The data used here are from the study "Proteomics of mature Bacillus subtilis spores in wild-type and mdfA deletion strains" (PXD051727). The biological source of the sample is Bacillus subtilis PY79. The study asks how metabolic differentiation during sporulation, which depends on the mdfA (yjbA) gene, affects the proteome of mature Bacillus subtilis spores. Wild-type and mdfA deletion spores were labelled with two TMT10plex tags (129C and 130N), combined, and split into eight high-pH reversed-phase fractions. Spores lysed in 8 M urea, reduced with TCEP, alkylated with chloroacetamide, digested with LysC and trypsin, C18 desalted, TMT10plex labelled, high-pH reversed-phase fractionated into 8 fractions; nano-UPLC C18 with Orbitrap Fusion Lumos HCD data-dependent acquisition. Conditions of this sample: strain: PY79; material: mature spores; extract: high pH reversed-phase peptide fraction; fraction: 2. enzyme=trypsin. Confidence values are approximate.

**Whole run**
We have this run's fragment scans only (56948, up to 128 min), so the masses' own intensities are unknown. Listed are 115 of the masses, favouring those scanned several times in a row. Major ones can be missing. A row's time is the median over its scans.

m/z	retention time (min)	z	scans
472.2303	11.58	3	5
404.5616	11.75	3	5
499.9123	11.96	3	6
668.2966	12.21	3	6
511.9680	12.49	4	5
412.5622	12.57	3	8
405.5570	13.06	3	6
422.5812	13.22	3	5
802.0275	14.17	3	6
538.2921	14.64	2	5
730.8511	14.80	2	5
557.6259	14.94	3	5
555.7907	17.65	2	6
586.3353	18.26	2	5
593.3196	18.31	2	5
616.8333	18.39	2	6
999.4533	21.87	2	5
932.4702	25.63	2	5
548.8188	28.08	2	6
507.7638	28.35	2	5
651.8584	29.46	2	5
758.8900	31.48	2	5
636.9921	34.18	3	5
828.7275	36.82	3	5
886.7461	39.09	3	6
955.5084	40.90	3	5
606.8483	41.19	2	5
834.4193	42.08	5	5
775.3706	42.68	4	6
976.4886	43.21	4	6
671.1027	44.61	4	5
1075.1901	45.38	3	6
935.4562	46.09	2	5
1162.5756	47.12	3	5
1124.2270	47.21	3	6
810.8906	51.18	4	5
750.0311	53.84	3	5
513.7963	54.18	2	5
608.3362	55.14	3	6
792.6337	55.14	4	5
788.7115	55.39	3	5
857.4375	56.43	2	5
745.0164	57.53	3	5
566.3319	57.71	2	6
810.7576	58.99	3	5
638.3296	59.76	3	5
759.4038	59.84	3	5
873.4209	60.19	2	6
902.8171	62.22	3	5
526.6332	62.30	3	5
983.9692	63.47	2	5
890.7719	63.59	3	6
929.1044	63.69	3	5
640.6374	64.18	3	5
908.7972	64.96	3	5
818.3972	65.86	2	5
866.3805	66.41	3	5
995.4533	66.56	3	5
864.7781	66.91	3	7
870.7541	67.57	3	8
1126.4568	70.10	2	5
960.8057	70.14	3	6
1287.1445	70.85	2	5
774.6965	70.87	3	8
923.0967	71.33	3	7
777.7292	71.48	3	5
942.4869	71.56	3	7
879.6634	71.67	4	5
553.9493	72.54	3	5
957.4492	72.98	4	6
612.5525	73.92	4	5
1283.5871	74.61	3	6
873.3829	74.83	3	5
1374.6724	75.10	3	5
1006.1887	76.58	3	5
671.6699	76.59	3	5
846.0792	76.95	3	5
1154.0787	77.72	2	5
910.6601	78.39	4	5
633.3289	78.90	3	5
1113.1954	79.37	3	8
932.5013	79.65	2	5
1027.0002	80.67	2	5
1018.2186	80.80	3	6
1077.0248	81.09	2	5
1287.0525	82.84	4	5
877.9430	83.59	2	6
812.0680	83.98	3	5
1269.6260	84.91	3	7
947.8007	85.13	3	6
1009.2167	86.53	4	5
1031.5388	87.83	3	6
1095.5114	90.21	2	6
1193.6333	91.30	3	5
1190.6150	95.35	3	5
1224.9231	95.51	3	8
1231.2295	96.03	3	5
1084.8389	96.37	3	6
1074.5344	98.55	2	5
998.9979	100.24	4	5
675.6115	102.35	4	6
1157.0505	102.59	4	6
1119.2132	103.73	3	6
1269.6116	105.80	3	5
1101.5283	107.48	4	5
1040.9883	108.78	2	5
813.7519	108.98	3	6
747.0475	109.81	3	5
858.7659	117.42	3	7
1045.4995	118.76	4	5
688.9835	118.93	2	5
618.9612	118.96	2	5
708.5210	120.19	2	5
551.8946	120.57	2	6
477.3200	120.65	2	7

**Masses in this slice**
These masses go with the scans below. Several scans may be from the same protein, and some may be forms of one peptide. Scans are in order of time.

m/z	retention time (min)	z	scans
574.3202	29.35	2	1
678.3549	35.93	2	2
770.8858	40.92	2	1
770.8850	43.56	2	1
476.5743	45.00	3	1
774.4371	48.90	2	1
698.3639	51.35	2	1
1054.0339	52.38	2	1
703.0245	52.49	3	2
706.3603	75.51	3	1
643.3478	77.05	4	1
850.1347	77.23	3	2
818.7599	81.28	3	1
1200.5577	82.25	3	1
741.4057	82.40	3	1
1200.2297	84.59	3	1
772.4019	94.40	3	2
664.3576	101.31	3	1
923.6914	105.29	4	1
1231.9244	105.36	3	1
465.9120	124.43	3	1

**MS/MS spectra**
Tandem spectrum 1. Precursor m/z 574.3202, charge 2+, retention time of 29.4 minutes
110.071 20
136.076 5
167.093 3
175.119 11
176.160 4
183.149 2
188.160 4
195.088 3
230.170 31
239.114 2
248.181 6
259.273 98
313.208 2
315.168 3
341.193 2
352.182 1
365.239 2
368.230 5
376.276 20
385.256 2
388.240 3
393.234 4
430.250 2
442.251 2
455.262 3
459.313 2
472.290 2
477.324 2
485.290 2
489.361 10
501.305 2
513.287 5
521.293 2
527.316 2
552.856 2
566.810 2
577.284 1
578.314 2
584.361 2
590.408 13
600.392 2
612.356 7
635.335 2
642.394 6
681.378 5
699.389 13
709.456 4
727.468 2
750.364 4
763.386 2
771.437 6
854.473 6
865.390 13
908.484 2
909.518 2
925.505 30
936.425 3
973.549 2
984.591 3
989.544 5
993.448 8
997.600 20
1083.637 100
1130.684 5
Peak labels:
mz,ion
175.119,y1 +R
385.256,y3 +PI
472.290,y4 +S
642.394,y6 +AV
771.437,y7 +E
577.284,b3 +(tmt)-M(ox)EA
763.386,b5 +VS
368.230,y3-17
455.262,y4-17
442.251,b2-64
513.287,b3-64
612.356,b4-64
699.389,b5-64
230.170,intact tag
Rank 1: (tmt)-M(ox)EAVSPIR (fairly high)

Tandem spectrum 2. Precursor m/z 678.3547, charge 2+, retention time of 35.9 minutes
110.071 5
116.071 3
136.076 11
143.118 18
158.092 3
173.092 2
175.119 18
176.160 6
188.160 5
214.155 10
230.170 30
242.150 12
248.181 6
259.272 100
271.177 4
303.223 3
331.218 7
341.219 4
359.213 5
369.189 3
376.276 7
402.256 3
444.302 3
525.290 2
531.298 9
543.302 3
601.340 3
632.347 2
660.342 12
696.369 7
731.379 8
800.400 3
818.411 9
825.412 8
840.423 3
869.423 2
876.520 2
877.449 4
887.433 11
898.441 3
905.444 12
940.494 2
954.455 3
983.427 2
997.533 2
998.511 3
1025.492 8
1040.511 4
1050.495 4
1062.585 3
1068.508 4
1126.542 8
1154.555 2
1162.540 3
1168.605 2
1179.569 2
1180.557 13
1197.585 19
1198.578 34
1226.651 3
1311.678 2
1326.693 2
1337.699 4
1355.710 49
Peak labels:
mz,ion
175.119,y1 +R
696.369,y6
825.412,y7 +E
954.455,y8 +E
1025.492,y9 +A
331.218,b1 +(tmt)-T
402.256,b2 +A
531.298,b3 +E
660.342,b4 +E
731.379,b5 +A
818.411,b6 +S
905.444,b7 +S
1068.508,b8 +Y
158.092,y1-17
271.177,y2-17
800.400,b6-18
887.433,b7-18
1050.495,b8-18
303.223,a1
632.347,a4
877.449,a7
1040.511,a8
1355.710,parent
136.076,immonium Y
230.170,intact tag
Rank 1: (tmt)-TAEEASSYIR (high)

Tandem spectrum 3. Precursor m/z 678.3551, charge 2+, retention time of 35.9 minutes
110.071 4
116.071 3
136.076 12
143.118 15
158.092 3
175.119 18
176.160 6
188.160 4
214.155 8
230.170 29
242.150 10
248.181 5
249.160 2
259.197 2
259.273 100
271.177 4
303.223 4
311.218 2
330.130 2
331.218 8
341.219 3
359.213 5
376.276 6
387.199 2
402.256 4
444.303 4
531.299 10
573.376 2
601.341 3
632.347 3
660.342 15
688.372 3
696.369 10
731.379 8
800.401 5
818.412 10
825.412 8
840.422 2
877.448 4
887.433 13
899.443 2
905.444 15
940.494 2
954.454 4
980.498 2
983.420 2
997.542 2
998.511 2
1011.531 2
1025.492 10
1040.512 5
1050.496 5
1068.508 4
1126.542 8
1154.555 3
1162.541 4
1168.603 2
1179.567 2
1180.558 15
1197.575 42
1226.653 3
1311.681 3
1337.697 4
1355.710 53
The same precursor as scan 2 and at about the same time. Shared peaks include scan 2's b6, b7, b8, y1, y6, y7, y8 and y9.
Peak labels:
mz,ion
175.119,y1 +R
696.369,y6
825.412,y7 +E
954.454,y8 +E
1025.492,y9 +A
331.218,b1 +(tmt)-T
402.256,b2 +A
531.299,b3 +E
660.342,b4 +E
731.379,b5 +A
818.412,b6 +S
905.444,b7 +S
1068.508,b8 +Y
158.092,y1-17
271.177,y2-17
800.401,b6-18
887.433,b7-18
1050.496,b8-18
303.223,a1
632.347,a4
877.448,a7
1040.512,a8
1355.710,parent
330.130,AEE internal
136.076,immonium Y
230.170,intact tag
Rank 1: (tmt)-TAEEASSYIR (high)

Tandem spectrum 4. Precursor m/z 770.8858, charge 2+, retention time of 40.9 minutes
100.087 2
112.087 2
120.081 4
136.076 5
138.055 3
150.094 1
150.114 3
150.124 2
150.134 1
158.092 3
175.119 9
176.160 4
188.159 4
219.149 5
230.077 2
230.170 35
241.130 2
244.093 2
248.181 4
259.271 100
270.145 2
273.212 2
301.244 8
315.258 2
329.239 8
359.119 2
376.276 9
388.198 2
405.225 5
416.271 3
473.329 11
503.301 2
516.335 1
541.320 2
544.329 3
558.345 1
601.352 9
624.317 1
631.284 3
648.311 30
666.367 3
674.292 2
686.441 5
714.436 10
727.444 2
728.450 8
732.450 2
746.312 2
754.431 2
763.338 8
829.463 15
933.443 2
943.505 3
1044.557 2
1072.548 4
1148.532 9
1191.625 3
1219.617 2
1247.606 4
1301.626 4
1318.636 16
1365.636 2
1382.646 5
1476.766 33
Peak labels:
mz,ion
175.119,y1 +R
329.239,b1 +(tmt)-V
416.271,b2 +S
544.329,b3 +Q
601.352,b4 +G
714.436,b5 +I
829.463,b6 +D
943.505,b7 +N
1072.548,b8 +E
1219.617,b9 +F
158.092,y1-17
405.225,y3-64
648.311,y5-64
763.338,y6-64
933.443,y8-64
1148.532,y10-64
301.244,a1
516.335,a3
686.441,a5
1044.557,a8
1191.625,a9
112.087,immonium R-17
120.081,immonium F
230.170,intact tag
Rank 1: (tmt)-VSQGIDNEFM(ox)R (high)

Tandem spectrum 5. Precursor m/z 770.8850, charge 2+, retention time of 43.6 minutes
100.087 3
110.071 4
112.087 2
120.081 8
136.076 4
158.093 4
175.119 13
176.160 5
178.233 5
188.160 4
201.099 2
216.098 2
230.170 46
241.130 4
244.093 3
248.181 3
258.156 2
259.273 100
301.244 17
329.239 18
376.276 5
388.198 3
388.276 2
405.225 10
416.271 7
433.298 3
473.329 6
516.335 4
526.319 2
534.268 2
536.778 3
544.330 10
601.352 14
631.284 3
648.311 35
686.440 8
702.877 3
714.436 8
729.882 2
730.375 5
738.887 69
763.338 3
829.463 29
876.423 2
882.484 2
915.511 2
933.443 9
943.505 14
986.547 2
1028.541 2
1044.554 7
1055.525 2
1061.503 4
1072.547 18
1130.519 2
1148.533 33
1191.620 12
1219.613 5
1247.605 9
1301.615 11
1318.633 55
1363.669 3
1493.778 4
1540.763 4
The same precursor as scan 4, but 3 min later. Shared peaks include scan 4's b3, b4, b5, b6, b7, b8, b9 and y1.
Peak labels:
mz,ion
175.119,y1 +R
329.239,b1 +(tmt)-V
416.271,b2 +S
544.330,b3 +Q
601.352,b4 +G
714.436,b5 +I
829.463,b6 +D
943.505,b7 +N
1072.547,b8 +E
1219.613,b9 +F
158.093,y1-17
258.156,y2-64
405.225,y3-64
534.268,y4-64
648.311,y5-64
763.338,y6-64
876.423,y7-64
933.443,y8-64
1061.503,y9-64
1148.533,y10-64
526.319,b3-18
1055.525,b8-17
301.244,a1
388.276,a2
516.335,a3
686.440,a5
915.511,a7
1044.554,a8
1191.620,a9
738.887,parent-64^2+
1540.763,parent
112.087,immonium R-17
120.081,immonium F
230.170,intact tag
Rank 1: (tmt)-VSQGIDNEFM(ox)R (high)

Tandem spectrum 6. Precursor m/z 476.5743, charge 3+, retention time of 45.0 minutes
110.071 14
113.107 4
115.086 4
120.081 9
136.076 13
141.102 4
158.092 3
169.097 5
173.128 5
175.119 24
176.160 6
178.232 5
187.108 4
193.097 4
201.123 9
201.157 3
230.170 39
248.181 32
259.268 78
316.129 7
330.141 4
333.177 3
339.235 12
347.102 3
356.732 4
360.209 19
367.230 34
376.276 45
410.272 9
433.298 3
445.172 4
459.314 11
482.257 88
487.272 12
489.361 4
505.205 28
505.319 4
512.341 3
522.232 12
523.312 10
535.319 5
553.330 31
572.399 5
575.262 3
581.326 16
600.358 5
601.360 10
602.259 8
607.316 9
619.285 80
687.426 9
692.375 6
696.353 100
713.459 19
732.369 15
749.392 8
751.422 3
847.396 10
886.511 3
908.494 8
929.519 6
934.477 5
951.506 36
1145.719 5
Peak labels:
mz,ion
175.119,y1 +R
522.232,y3 +W(diox)E
619.285,y4 +P
732.369,y5 +L
847.396,y6 +D
367.230,b1 +(tmt)-H
482.257,b2 +D
581.326,b3 +V
696.353,b4 +D
158.092,y1-17
505.205,y3-17
602.259,y4-17
339.235,a1
553.330,a3
316.129,PW(diox) internal
445.172,PW(diox)E internal
110.071,immonium H
230.170,intact tag
Rank 1: (tmt)-HDVDLPW(diox)ER (fairly high)

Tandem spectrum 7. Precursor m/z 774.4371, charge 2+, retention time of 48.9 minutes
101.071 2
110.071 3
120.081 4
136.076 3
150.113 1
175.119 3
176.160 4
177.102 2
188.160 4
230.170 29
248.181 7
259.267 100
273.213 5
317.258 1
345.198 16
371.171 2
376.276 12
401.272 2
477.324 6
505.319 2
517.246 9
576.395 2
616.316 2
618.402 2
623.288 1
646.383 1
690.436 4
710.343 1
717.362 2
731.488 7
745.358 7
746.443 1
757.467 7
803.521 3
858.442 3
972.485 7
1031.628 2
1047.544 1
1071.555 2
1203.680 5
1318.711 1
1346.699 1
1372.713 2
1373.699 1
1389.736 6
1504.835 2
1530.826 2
Peak labels:
mz,ion
376.276,y1 +K(tmt)
477.324,y2 +T
576.395,y3 +V
690.436,y4 +N
803.521,y5 +L
1031.628,y7 +VE
1203.680,y9 +GD
345.198,b1 +(tmt)-N(deam)
517.246,b3 +GD
616.316,b4 +V
745.358,b5 +E
858.442,b6 +L
972.485,b7 +N
1071.555,b8 +V
717.362,a5
230.170,intact tag
Rank 1: (tmt)-N(deam)GDVELNVTK(tmt) (high)

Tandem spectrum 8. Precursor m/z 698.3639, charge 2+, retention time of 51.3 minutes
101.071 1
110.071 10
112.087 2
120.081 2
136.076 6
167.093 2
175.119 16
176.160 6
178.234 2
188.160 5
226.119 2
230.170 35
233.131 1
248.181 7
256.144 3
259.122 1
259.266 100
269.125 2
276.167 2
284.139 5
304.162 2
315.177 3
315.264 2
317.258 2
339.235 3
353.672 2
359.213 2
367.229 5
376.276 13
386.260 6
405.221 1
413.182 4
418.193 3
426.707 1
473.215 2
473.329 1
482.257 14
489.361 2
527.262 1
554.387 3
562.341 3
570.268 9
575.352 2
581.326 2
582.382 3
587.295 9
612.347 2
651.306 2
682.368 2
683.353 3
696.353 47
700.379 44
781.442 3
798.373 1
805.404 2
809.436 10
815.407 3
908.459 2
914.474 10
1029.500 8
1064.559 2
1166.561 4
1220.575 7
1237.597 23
Relative to scan 6, this peptide measures about 31.99 Da lighter. The peaks in common include scan 6's b1, b2, b3, b4 and y1. Moved by the same mass: scan 6's y4 to 587.295, y5 to 700.379, y6 to 815.407.
Peak labels:
mz,ion
175.119,y1 +R
304.162,y2 +E
587.295,y4 +PW
700.379,y5 +L
815.407,y6 +D
914.474,y7 +V
1029.500,y8 +D
367.229,b1 +(tmt)-H
482.257,b2 +D
581.326,b3 +V
696.353,b4 +D
809.436,b5 +L
405.221,b5^2+
473.215,y3-17
570.268,y4-17
682.368,y5-18
683.353,y5-17
798.373,y6-17
339.235,a1
781.442,a5
256.144,PW-28 internal
284.139,PW internal
413.182,PWE internal
110.071,immonium H
112.087,immonium R-17
230.170,intact tag
Rank 1: (tmt)-HDVDLPWER (high)

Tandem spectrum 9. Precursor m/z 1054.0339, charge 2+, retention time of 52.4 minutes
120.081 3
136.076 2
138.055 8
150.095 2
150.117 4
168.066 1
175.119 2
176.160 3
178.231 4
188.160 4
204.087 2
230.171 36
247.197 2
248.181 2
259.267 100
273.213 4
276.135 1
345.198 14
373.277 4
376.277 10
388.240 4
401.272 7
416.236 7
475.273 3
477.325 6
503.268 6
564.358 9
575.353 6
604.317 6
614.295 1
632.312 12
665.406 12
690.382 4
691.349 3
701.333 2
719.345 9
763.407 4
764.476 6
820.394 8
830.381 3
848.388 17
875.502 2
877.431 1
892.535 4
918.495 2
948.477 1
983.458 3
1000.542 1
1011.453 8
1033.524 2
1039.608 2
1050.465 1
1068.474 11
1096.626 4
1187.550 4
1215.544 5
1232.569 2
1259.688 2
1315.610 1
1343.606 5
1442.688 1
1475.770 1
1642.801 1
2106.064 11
Peak labels:
mz,ion
376.277,y1 +K(tmt)
477.325,y2 +T
564.358,y3 +S
665.406,y4 +T
764.476,y5 +V
892.535,y6 +Q
1039.608,y7 +F
1096.626,y8 +G
1259.688,y9 +Y
1475.770,y11 +SE
345.198,b1 +(tmt)-D
416.236,b2 +A
503.268,b3 +S
632.312,b4 +E
719.345,b5 +S
848.388,b6 +E
1011.453,b7 +Y
1068.474,b8 +G
1215.544,b9 +F
1343.606,b10 +Q
875.502,y6-17
701.333,b5-18
830.381,b6-18
1050.465,b8-18
388.240,a2
475.273,a3
604.317,a4
691.349,a5
820.394,a6
983.458,a7
1187.550,a9
1315.610,a10
276.135,FQ internal
120.081,immonium F
136.076,immonium Y
230.171,intact tag
Rank 1: (tmt)-DASESEYGFQVTSTK(tmt) (high)

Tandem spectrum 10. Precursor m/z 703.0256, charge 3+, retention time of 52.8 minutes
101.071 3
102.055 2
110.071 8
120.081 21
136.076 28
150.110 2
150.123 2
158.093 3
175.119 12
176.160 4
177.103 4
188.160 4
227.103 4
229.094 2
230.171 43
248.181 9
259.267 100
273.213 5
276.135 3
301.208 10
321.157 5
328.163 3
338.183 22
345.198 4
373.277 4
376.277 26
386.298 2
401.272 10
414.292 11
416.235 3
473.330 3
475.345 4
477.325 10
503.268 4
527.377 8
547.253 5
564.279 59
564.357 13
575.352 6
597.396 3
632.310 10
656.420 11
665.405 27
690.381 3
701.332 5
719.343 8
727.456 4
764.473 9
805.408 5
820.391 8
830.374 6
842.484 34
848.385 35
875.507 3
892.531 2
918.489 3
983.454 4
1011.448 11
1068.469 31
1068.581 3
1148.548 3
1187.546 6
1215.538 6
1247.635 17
The same neutral mass as scan 9, at another charge and at about the same time. Recurring here: scan 9's b8, b9, y1, y2, y3, y4, y5 and y6.
Peak labels:
mz,ion
376.277,y1 +K(tmt)
477.325,y2 +T
564.357,y3 +S
665.405,y4 +T
764.473,y5 +V
892.531,y6 +Q
345.198,b1 +(tmt)-D
416.235,b2 +A
503.268,b3 +S
632.310,b4 +E
719.343,b5 +S
848.385,b6 +E
1011.448,b7 +Y
1068.469,b8 +G
1215.538,b9 +F
875.507,y6-17
701.332,b5-18
830.374,b6-18
820.391,a6
983.454,a7
1187.546,a9
101.071,immonium Q
102.055,immonium E
120.081,immonium F
136.076,immonium Y
230.171,intact tag
Rank 1: (tmt)-DASESEYGFQVTSTK(tmt) (high)
Probably mixed in: (tmt)-ALLEADPEYR, charge 2, m/z 703.38; its peaks: y1 175.119, y2 338.183, b2 414.292, b3 527.377, y4 564.279, b4 656.420, b5 727.456, b6 842.484, b8 1068.581

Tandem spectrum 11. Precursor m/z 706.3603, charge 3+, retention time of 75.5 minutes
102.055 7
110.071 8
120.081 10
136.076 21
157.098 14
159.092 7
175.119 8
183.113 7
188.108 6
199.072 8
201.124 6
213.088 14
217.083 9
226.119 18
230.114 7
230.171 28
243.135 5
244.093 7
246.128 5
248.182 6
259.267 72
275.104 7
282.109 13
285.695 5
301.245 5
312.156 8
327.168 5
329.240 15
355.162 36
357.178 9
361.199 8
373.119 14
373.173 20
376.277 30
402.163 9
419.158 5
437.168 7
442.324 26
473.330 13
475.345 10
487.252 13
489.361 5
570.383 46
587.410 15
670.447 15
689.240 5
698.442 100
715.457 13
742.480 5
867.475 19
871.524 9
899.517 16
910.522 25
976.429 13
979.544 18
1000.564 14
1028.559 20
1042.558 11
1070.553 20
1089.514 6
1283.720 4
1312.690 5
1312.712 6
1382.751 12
Peak labels:
mz,ion
175.119,y1 +R
361.199,y2 +W
976.429,y7
1089.514,y8 +L
899.517,b6
1028.559,b7 +E
1312.712,b10 +LGN
871.524,a6
1000.564,a7
102.055,immonium E
159.092,immonium W
230.171,intact tag
Rank 1: (tmt)-RLEAAEELGNWEEWR (fairly high)

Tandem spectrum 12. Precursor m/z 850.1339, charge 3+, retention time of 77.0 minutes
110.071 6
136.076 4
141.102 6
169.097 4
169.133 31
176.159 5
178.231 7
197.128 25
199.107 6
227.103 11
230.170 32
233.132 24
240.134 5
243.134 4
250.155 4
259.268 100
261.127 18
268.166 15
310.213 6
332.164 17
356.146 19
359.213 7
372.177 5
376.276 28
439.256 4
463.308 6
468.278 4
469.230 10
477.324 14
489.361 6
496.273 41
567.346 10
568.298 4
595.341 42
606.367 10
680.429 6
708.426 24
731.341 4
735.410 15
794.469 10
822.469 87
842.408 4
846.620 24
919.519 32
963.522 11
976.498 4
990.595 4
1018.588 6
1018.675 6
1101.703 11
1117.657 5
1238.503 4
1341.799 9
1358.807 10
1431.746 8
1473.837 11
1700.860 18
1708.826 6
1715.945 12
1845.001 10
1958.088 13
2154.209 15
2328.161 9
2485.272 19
Peak labels:
mz,ion
376.276,y1 +K(tmt)
477.324,y2 +T
606.367,y3 +E
735.410,y4 +E
963.522,y6 +ID
1431.746,y10
359.213,b1 +(tmt)-E
496.273,b2 +H
595.341,b3 +V
708.426,b4 +I
822.469,b5 +N
919.519,b6 +P
1018.588,b7 +V
1117.657,b8 +V
468.278,a2
567.346,a3
680.429,a4
794.469,a5
990.595,a7
356.146,PEE internal
372.177,EEL internal
469.230,PEEL internal
110.071,immonium H
230.170,intact tag
Rank 1: (tmt)-EHVINPVVPEELIDEETK(tmt) (high)

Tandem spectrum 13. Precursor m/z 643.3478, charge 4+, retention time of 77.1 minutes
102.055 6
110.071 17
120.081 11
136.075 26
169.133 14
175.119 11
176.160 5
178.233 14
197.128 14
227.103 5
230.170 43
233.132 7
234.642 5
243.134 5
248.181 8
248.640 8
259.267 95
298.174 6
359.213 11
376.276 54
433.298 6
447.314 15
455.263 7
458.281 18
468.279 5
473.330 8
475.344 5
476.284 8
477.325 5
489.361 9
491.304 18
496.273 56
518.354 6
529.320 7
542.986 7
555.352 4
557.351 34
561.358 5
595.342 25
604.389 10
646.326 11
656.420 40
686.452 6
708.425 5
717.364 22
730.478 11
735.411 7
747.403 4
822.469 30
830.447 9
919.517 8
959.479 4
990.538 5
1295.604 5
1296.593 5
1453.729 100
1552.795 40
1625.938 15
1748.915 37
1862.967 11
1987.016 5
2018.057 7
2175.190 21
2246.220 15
Relative to scan 12, the neutral mass is about 21.98 Da heavier. Shared peaks include scan 12's b2, b3, b4, b5, b6, y1, y2 and y4. Shifted by that mass: that scan's y10 to 1453.729.
Peak labels:
mz,ion
376.276,y1 +K(tmt)
477.325,y2 +T
735.411,y4 +EE
1453.729,y10
1552.795,y11 +V
1748.915,y13 +PV
1862.967,y14 +N
359.213,b1 +(tmt)-E
496.273,b2 +H
248.640,b2^2+
595.342,b3 +V
298.174,b3^2+
708.425,b4 +I
822.469,b5 +N
919.517,b6 +P
468.279,a2
169.133,PV-28 internal
197.128,PV internal
227.103,PE internal
102.055,immonium E
110.071,immonium H
230.170,intact tag
Rank 1: (tmt)-EHVINPVVPEELIDEETK(tmt) with a sodium ion in place of a proton (+21.982 Da) (unlocalised) (fairly high)

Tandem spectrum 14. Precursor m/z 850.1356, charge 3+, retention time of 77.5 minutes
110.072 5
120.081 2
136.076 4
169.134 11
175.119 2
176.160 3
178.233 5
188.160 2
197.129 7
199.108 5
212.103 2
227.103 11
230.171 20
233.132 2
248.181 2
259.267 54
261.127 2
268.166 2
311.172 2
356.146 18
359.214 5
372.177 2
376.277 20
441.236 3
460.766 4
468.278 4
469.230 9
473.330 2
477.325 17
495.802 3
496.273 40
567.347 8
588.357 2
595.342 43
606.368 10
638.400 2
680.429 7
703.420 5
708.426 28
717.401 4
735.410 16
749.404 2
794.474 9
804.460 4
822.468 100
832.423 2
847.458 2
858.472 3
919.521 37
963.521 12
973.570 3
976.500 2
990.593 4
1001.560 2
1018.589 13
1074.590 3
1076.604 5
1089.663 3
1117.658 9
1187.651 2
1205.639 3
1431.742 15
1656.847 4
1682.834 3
The same precursor as scan 12. Recurring here: that scan's b7, b8, y1, y2, y3, y4, y6 and y10.
Peak labels:
mz,ion
376.277,y1 +K(tmt)
477.325,y2 +T
606.368,y3 +E
735.410,y4 +E
963.521,y6 +ID
1076.604,y7 +L
1205.639,y8 +E
1431.742,y10 +PE
359.214,b1 +(tmt)-E
496.273,b2 +H
595.342,b3 +V
708.426,b4 +I
822.468,b5 +N
919.521,b6 +P
1018.589,b7 +V
1117.658,b8 +V
588.357,y3-18
717.401,y4-18
832.423,y5-18
804.460,b5-18
1001.560,b7-17
468.278,a2
567.347,a3
680.429,a4
794.474,a5
990.593,a7
1089.663,a8
169.134,PV-28 internal
197.129,PV internal
199.108,PE-28 internal
212.103,NP internal
227.103,PE internal
311.172,NPV internal
356.146,PEE internal
372.177,EEL internal
469.230,PEEL internal
110.072,immonium H
230.171,intact tag
Rank 1: (tmt)-EHVINPVVPEELIDEETK(tmt) (high)

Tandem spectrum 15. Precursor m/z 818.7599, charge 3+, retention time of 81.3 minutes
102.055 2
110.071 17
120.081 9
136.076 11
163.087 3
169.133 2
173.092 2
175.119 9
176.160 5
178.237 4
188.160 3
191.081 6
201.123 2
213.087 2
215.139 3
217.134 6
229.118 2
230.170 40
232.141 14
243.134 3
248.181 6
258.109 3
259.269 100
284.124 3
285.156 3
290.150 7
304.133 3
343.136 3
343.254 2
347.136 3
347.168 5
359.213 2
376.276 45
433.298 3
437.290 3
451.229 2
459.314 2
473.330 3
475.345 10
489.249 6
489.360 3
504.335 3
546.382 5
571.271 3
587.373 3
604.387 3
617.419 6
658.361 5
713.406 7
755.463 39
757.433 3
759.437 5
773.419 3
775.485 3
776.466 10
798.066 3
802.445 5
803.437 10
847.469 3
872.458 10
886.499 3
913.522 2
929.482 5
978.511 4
Peak labels:
mz,ion
175.119,y1 +R
232.141,y2 +G
347.168,y3 +N(deam)
773.419,y7
886.499,y8 +L
343.254,b1 +(tmt)-L
658.361,b4 +EGE
757.433,b5 +V
872.458,b6 +D
929.482,b7 +G
102.055,immonium E
110.071,immonium H
120.081,immonium F
230.170,intact tag
Rank 1: (tmt)-LEGEVDGPEEFHLVIVDN(deam)GR (low)

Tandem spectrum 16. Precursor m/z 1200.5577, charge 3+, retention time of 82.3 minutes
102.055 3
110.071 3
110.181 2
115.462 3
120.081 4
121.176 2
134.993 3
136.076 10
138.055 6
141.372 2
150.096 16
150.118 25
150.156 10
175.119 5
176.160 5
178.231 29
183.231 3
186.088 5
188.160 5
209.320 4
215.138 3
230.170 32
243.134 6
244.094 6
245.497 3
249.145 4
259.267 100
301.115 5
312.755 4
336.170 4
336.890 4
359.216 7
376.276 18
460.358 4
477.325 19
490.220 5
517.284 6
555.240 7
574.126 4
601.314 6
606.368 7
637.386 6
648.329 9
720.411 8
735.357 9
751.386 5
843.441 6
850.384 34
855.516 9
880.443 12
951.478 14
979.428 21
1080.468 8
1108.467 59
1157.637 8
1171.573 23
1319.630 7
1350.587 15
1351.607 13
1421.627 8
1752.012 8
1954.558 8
Peak labels:
mz,ion
376.276,y1 +K(tmt)
477.325,y2 +T
606.368,y3 +E
720.411,y4 +N
880.443,y5 +C(cam)
951.478,y6 +A
1171.573,y8 +GY
359.216,b1 +(tmt)-E
517.284,b3 +GT
648.329,b4 +M
735.357,b5 +S
850.384,b6 +D
979.428,b7 +E
1108.467,b8 +E
1350.587,b10 +IE
1421.627,b11 +A
1080.468,a8
186.088,QG internal
215.138,EI-28 internal
243.134,EI internal
244.094,DQ internal
301.115,GDQ internal
102.055,immonium E
120.081,immonium F
136.076,immonium Y
230.170,intact tag
Rank 1: (tmt)-EGTMSDEEIEAIGAGDQGLM(ox)FGYAC(cam)NETK(tmt) with an M+2 precursor (high)

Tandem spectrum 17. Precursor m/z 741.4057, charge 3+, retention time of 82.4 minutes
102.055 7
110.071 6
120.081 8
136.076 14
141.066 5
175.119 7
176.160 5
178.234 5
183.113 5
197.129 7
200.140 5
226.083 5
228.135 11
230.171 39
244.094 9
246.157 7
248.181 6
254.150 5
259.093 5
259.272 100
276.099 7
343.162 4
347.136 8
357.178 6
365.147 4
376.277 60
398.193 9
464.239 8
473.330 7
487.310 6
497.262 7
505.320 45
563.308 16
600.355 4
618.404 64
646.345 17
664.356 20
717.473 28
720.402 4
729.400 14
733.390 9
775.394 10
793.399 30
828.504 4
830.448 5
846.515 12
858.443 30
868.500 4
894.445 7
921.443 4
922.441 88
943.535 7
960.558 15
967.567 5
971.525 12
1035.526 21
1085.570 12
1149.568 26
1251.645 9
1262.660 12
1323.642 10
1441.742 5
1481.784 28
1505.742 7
Peak labels:
mz,ion
376.277,y1 +K(tmt)
505.320,y2 +E
618.404,y3 +L
717.473,y4 +V
846.515,y5 +E
960.558,y6 +N
464.239,b2 +(tmt)-SM(ox)
563.308,b3 +V
664.356,b4 +T
793.399,b5 +E
922.441,b6 +E
1035.526,b7 +I
1149.568,b8 +N
1262.660,b9 +L
1505.742,b11 +NE
487.310,y2-18
828.504,y5-18
943.535,y6-17
600.355,b4-64
646.345,b4-18
729.400,b5-64
775.394,b5-18
858.443,b6-64
971.525,b7-64
1085.570,b8-64
1441.742,b11-64
894.445,a6
200.140,IN-28 internal
226.083,NE-18 internal
228.135,IN internal
244.094,NE internal
259.093,EE internal
343.162,NEV internal
357.178,EIN internal
102.055,immonium E
230.171,intact tag
Rank 1: (tmt)-SM(ox)VTEEINLNEVLEK(tmt) (high)

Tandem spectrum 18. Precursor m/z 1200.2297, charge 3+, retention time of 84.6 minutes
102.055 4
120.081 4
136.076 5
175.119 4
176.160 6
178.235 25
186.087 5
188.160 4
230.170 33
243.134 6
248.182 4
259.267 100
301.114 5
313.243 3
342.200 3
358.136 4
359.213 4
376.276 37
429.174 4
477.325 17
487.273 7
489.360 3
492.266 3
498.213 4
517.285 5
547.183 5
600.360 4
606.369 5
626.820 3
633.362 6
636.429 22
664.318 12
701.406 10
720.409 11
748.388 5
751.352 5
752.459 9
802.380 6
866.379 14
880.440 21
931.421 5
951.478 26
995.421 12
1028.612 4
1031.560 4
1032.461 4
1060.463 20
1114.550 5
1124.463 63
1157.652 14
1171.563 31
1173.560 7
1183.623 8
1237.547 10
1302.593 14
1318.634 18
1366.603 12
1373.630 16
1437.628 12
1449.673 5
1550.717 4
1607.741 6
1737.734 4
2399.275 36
Peak labels:
mz,ion
376.276,y1 +K(tmt)
477.325,y2 +T
606.369,y3 +E
720.409,y4 +N
880.440,y5 +C(cam)
951.478,y6 +A
1114.550,y7 +Y
1171.563,y8 +G
1318.634,y9 +F
1449.673,y10 +M
359.213,b1 +(tmt)-E
517.285,b3 +GT
664.318,b4 +M(ox)
751.352,b5 +S
866.379,b6 +D
995.421,b7 +E
1124.463,b8 +E
1237.547,b9 +I
1366.603,b10 +E
1437.628,b11 +A
1550.717,b12 +I
1607.741,b13 +G
802.380,b6-64
931.421,b7-64
1060.463,b8-64
1302.593,b10-64
1373.630,b11-64
186.087,QG internal
243.134,EI internal
301.114,GDQ internal
358.136,GDQG internal
102.055,immonium E
120.081,immonium F
136.076,immonium Y
230.170,intact tag
Rank 1: (tmt)-EGTM(ox)SDEEIEAIGAGDQGLMFGYAC(cam)NETK(tmt) with an M+1 precursor (fairly high)

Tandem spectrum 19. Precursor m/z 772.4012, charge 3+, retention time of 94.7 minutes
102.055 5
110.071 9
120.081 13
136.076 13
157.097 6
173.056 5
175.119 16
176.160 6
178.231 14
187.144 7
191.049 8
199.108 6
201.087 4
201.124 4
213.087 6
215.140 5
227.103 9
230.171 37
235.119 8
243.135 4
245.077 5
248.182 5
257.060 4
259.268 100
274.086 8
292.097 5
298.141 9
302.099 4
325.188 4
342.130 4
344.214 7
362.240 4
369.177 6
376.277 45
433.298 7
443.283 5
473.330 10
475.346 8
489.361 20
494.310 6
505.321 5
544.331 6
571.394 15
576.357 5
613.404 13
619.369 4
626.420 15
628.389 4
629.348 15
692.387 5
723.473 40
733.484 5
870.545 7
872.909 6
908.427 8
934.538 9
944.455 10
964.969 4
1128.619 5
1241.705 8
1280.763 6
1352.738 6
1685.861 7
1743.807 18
Peak labels: -
Rank 1: not identified

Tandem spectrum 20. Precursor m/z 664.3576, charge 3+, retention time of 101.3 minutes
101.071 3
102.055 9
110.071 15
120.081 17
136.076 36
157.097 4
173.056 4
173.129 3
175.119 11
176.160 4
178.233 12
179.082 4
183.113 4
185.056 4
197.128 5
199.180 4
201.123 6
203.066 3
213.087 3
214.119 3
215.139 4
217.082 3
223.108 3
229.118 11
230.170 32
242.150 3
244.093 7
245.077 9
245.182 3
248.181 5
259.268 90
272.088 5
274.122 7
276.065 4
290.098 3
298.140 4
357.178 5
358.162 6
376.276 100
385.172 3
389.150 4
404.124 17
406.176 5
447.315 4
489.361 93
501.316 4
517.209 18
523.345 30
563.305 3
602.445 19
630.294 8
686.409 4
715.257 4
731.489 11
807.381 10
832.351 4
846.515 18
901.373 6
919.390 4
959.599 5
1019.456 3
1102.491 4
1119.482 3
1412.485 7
Peak labels:
mz,ion
376.276,y1 +K(tmt)
489.361,y2 +L
245.182,y2^2+
602.445,y3 +I
731.489,y4 +E
846.515,y5 +D
959.599,y6 +L
274.122,b2 +IC(cam)
389.150,b3 +D
517.209,b4 +Q
630.294,b5 +I
832.351,b7 +SD
919.390,b8 +S
901.373,b8-18
173.129,IS-28 internal
183.113,IS-18 internal
185.056,SD-18 internal
201.123,IS internal
203.066,SD internal
217.082,DE-28 internal
229.118,LD internal
242.150,QI internal
244.093,DQ internal
245.077,DE internal
272.088,SDS-18 internal
276.065,C(cam)D internal
290.098,SDS internal
357.178,DQI internal
358.162,LDE internal
404.124,C(cam)DQ internal
101.071,immonium Q
102.055,immonium E
230.170,intact tag
Rank 1: IC(cam)DQISDSILDEILK(tmt) (high)

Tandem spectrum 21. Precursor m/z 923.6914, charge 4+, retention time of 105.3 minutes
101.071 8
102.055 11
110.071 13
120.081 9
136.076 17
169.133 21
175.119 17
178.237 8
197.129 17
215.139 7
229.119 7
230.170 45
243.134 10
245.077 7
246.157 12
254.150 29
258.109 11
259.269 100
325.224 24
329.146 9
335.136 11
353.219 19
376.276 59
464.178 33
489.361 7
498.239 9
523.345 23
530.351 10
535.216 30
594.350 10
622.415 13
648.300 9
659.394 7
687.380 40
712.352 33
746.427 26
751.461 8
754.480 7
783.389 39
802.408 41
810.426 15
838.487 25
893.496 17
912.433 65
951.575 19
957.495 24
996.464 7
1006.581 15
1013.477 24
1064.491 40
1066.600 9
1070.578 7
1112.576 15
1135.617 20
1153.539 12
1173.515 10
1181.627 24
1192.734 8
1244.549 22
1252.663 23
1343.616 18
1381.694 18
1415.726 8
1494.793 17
Peak labels:
mz,ion
175.119,y1 +R
246.157,y2 +A
687.380,y6
802.408,y7 +D
712.352,b4
783.389,b5 +A
912.433,b6 +E
1013.477,b7 +T
1173.515,b8 +C(cam)
1244.549,b9 +A
1343.616,b10 +V
1112.576,y11-64
101.071,immonium Q
102.055,immonium E
120.081,immonium F
136.076,immonium Y
230.170,intact tag
Rank 1: (tmt)-YGFDAETC(cam)AVLTSIDEQSADIAM(ox)GVDQALEAR (fairly high)

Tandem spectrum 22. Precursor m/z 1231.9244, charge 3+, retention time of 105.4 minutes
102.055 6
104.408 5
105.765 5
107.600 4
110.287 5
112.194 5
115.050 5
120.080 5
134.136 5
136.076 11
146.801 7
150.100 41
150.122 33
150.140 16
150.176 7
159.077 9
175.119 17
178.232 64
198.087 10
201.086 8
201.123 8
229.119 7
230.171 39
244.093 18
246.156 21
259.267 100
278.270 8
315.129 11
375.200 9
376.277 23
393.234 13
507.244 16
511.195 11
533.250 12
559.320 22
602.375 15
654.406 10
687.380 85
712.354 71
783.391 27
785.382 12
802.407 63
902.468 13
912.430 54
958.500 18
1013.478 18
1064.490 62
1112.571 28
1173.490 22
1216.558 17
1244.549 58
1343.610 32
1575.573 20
Peak labels:
mz,ion
175.119,y1 +R
246.156,y2 +A
375.200,y3 +E
559.320,y5 +AL
687.380,y6 +Q
802.407,y7 +D
958.500,y9 +GV
393.234,b1 +(tmt)-Y
712.354,b4 +GFD
783.391,b5 +A
912.430,b6 +E
1013.478,b7 +T
1244.549,b9 +C(cam)A
1343.610,b10 +V
785.382,y7-17
1112.571,y11-64
1216.558,a9
159.077,SA internal
201.086,AE internal
201.123,SI internal
229.119,ID internal
244.093,DQ internal
315.129,DQA internal
102.055,immonium E
120.080,immonium F
136.076,immonium Y
230.171,intact tag
Rank 1: (tmt)-YGFDAETC(cam)AVLTSIDEQSADIAM(ox)GVDQALEAR with an M+2 precursor (fairly high)

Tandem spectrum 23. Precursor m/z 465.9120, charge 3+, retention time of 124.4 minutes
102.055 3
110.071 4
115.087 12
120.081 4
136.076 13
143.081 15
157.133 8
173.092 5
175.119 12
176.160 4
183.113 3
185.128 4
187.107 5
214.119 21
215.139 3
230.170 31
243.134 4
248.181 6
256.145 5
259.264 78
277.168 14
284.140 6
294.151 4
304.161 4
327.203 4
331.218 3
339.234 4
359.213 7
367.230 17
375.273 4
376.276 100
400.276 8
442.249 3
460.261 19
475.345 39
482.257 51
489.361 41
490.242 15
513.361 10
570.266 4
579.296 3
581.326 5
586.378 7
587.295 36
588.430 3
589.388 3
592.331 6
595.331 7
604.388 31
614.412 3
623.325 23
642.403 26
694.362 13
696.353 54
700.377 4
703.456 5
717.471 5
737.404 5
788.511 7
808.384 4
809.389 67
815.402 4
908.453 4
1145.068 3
The same neutral mass as scan 8, in a different charge state, but 73 min later. The peaks in common include that scan's b2, b3, b4, y1, y2, y4, y5 and y6.
Peak labels:
mz,ion
175.119,y1 +R
304.161,y2 +E
490.242,y3 +W
587.295,y4 +P
294.151,y4^2+
700.377,y5 +L
815.402,y6 +D
367.230,b1 +(tmt)-H
482.257,b2 +D
581.326,b3 +V
696.353,b4 +D
570.266,y4-17
339.234,a1
102.055,immonium E
110.071,immonium H
230.170,intact tag
Rank 1: (tmt)-HDVDLPWER (high)

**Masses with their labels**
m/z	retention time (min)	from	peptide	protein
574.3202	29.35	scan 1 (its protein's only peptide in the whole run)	(tmt)-M(ox)EAVSPIR	yugF (rests on one peptide)
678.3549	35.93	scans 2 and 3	(tmt)-TAEEASSYIR	lutB
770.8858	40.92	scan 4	(tmt)-VSQGIDNEFM(ox)R	lutB
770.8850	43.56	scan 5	(tmt)-VSQGIDNEFM(ox)R	lutB
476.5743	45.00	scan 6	(tmt)-HDVDLPW(diox)ER	metK
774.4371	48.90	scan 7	(tmt)-N(deam)GDVELNVTK(tmt)	ypmS
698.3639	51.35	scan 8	(tmt)-HDVDLPWER	metK
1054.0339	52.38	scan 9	(tmt)-DASESEYGFQVTSTK(tmt)	ypmS
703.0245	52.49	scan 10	(tmt)-DASESEYGFQVTSTK(tmt)	ypmS
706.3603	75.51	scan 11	(tmt)-RLEAAEELGNWEEWR	lutB
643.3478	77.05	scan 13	(tmt)-EHVINPVVPEELIDEETK(tmt) with a sodium ion in place of a proton (+21.982 Da); the site is not settled	metK
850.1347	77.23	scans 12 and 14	(tmt)-EHVINPVVPEELIDEETK(tmt)	metK
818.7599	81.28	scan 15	(tmt)-LEGEVDGPEEFHLVIVDN(deam)GR (only a guess)	lutB, if the peptide is right
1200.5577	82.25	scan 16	(tmt)-EGTMSDEEIEAIGAGDQGLM(ox)FGYAC(cam)NETK(tmt) with an M+2 precursor	metK
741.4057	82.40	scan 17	(tmt)-SM(ox)VTEEINLNEVLEK(tmt)	lutB
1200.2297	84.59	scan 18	(tmt)-EGTM(ox)SDEEIEAIGAGDQGLMFGYAC(cam)NETK(tmt) with an M+1 precursor	metK
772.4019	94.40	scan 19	unknown	-
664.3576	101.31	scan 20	IC(cam)DQISDSILDEILK(tmt)	metK
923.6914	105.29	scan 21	(tmt)-YGFDAETC(cam)AVLTSIDEQSADIAM(ox)GVDQALEAR	metK
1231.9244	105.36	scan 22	(tmt)-YGFDAETC(cam)AVLTSIDEQSADIAM(ox)GVDQALEAR with an M+2 precursor	metK
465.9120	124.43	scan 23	(tmt)-HDVDLPWER	metK

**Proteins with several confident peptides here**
- Scans 2, 3, 4, 5, 11 and 17: 4 peptides of Lactate utilization protein B (lutB, O07021). These scans cover residues 14-24, 38-52, 89-98 and 114-128 of its 479 residues. Scan 15 may belong here too.
- Scans 6, 8, 12, 13, 14, 16, 18, 20, 21, 22 and 23: 5 peptides of S-adenosylmethionine synthase (metK, P54419). These scans cover residues 21-35, 85-145, 219-236 and 378-386 of its 400 residues.
- Scans 7, 9 and 10: 2 peptides of Uncharacterized protein YpmS (ypmS, P54179). These scans cover residues 37-51 and 106-115 of its 187 residues.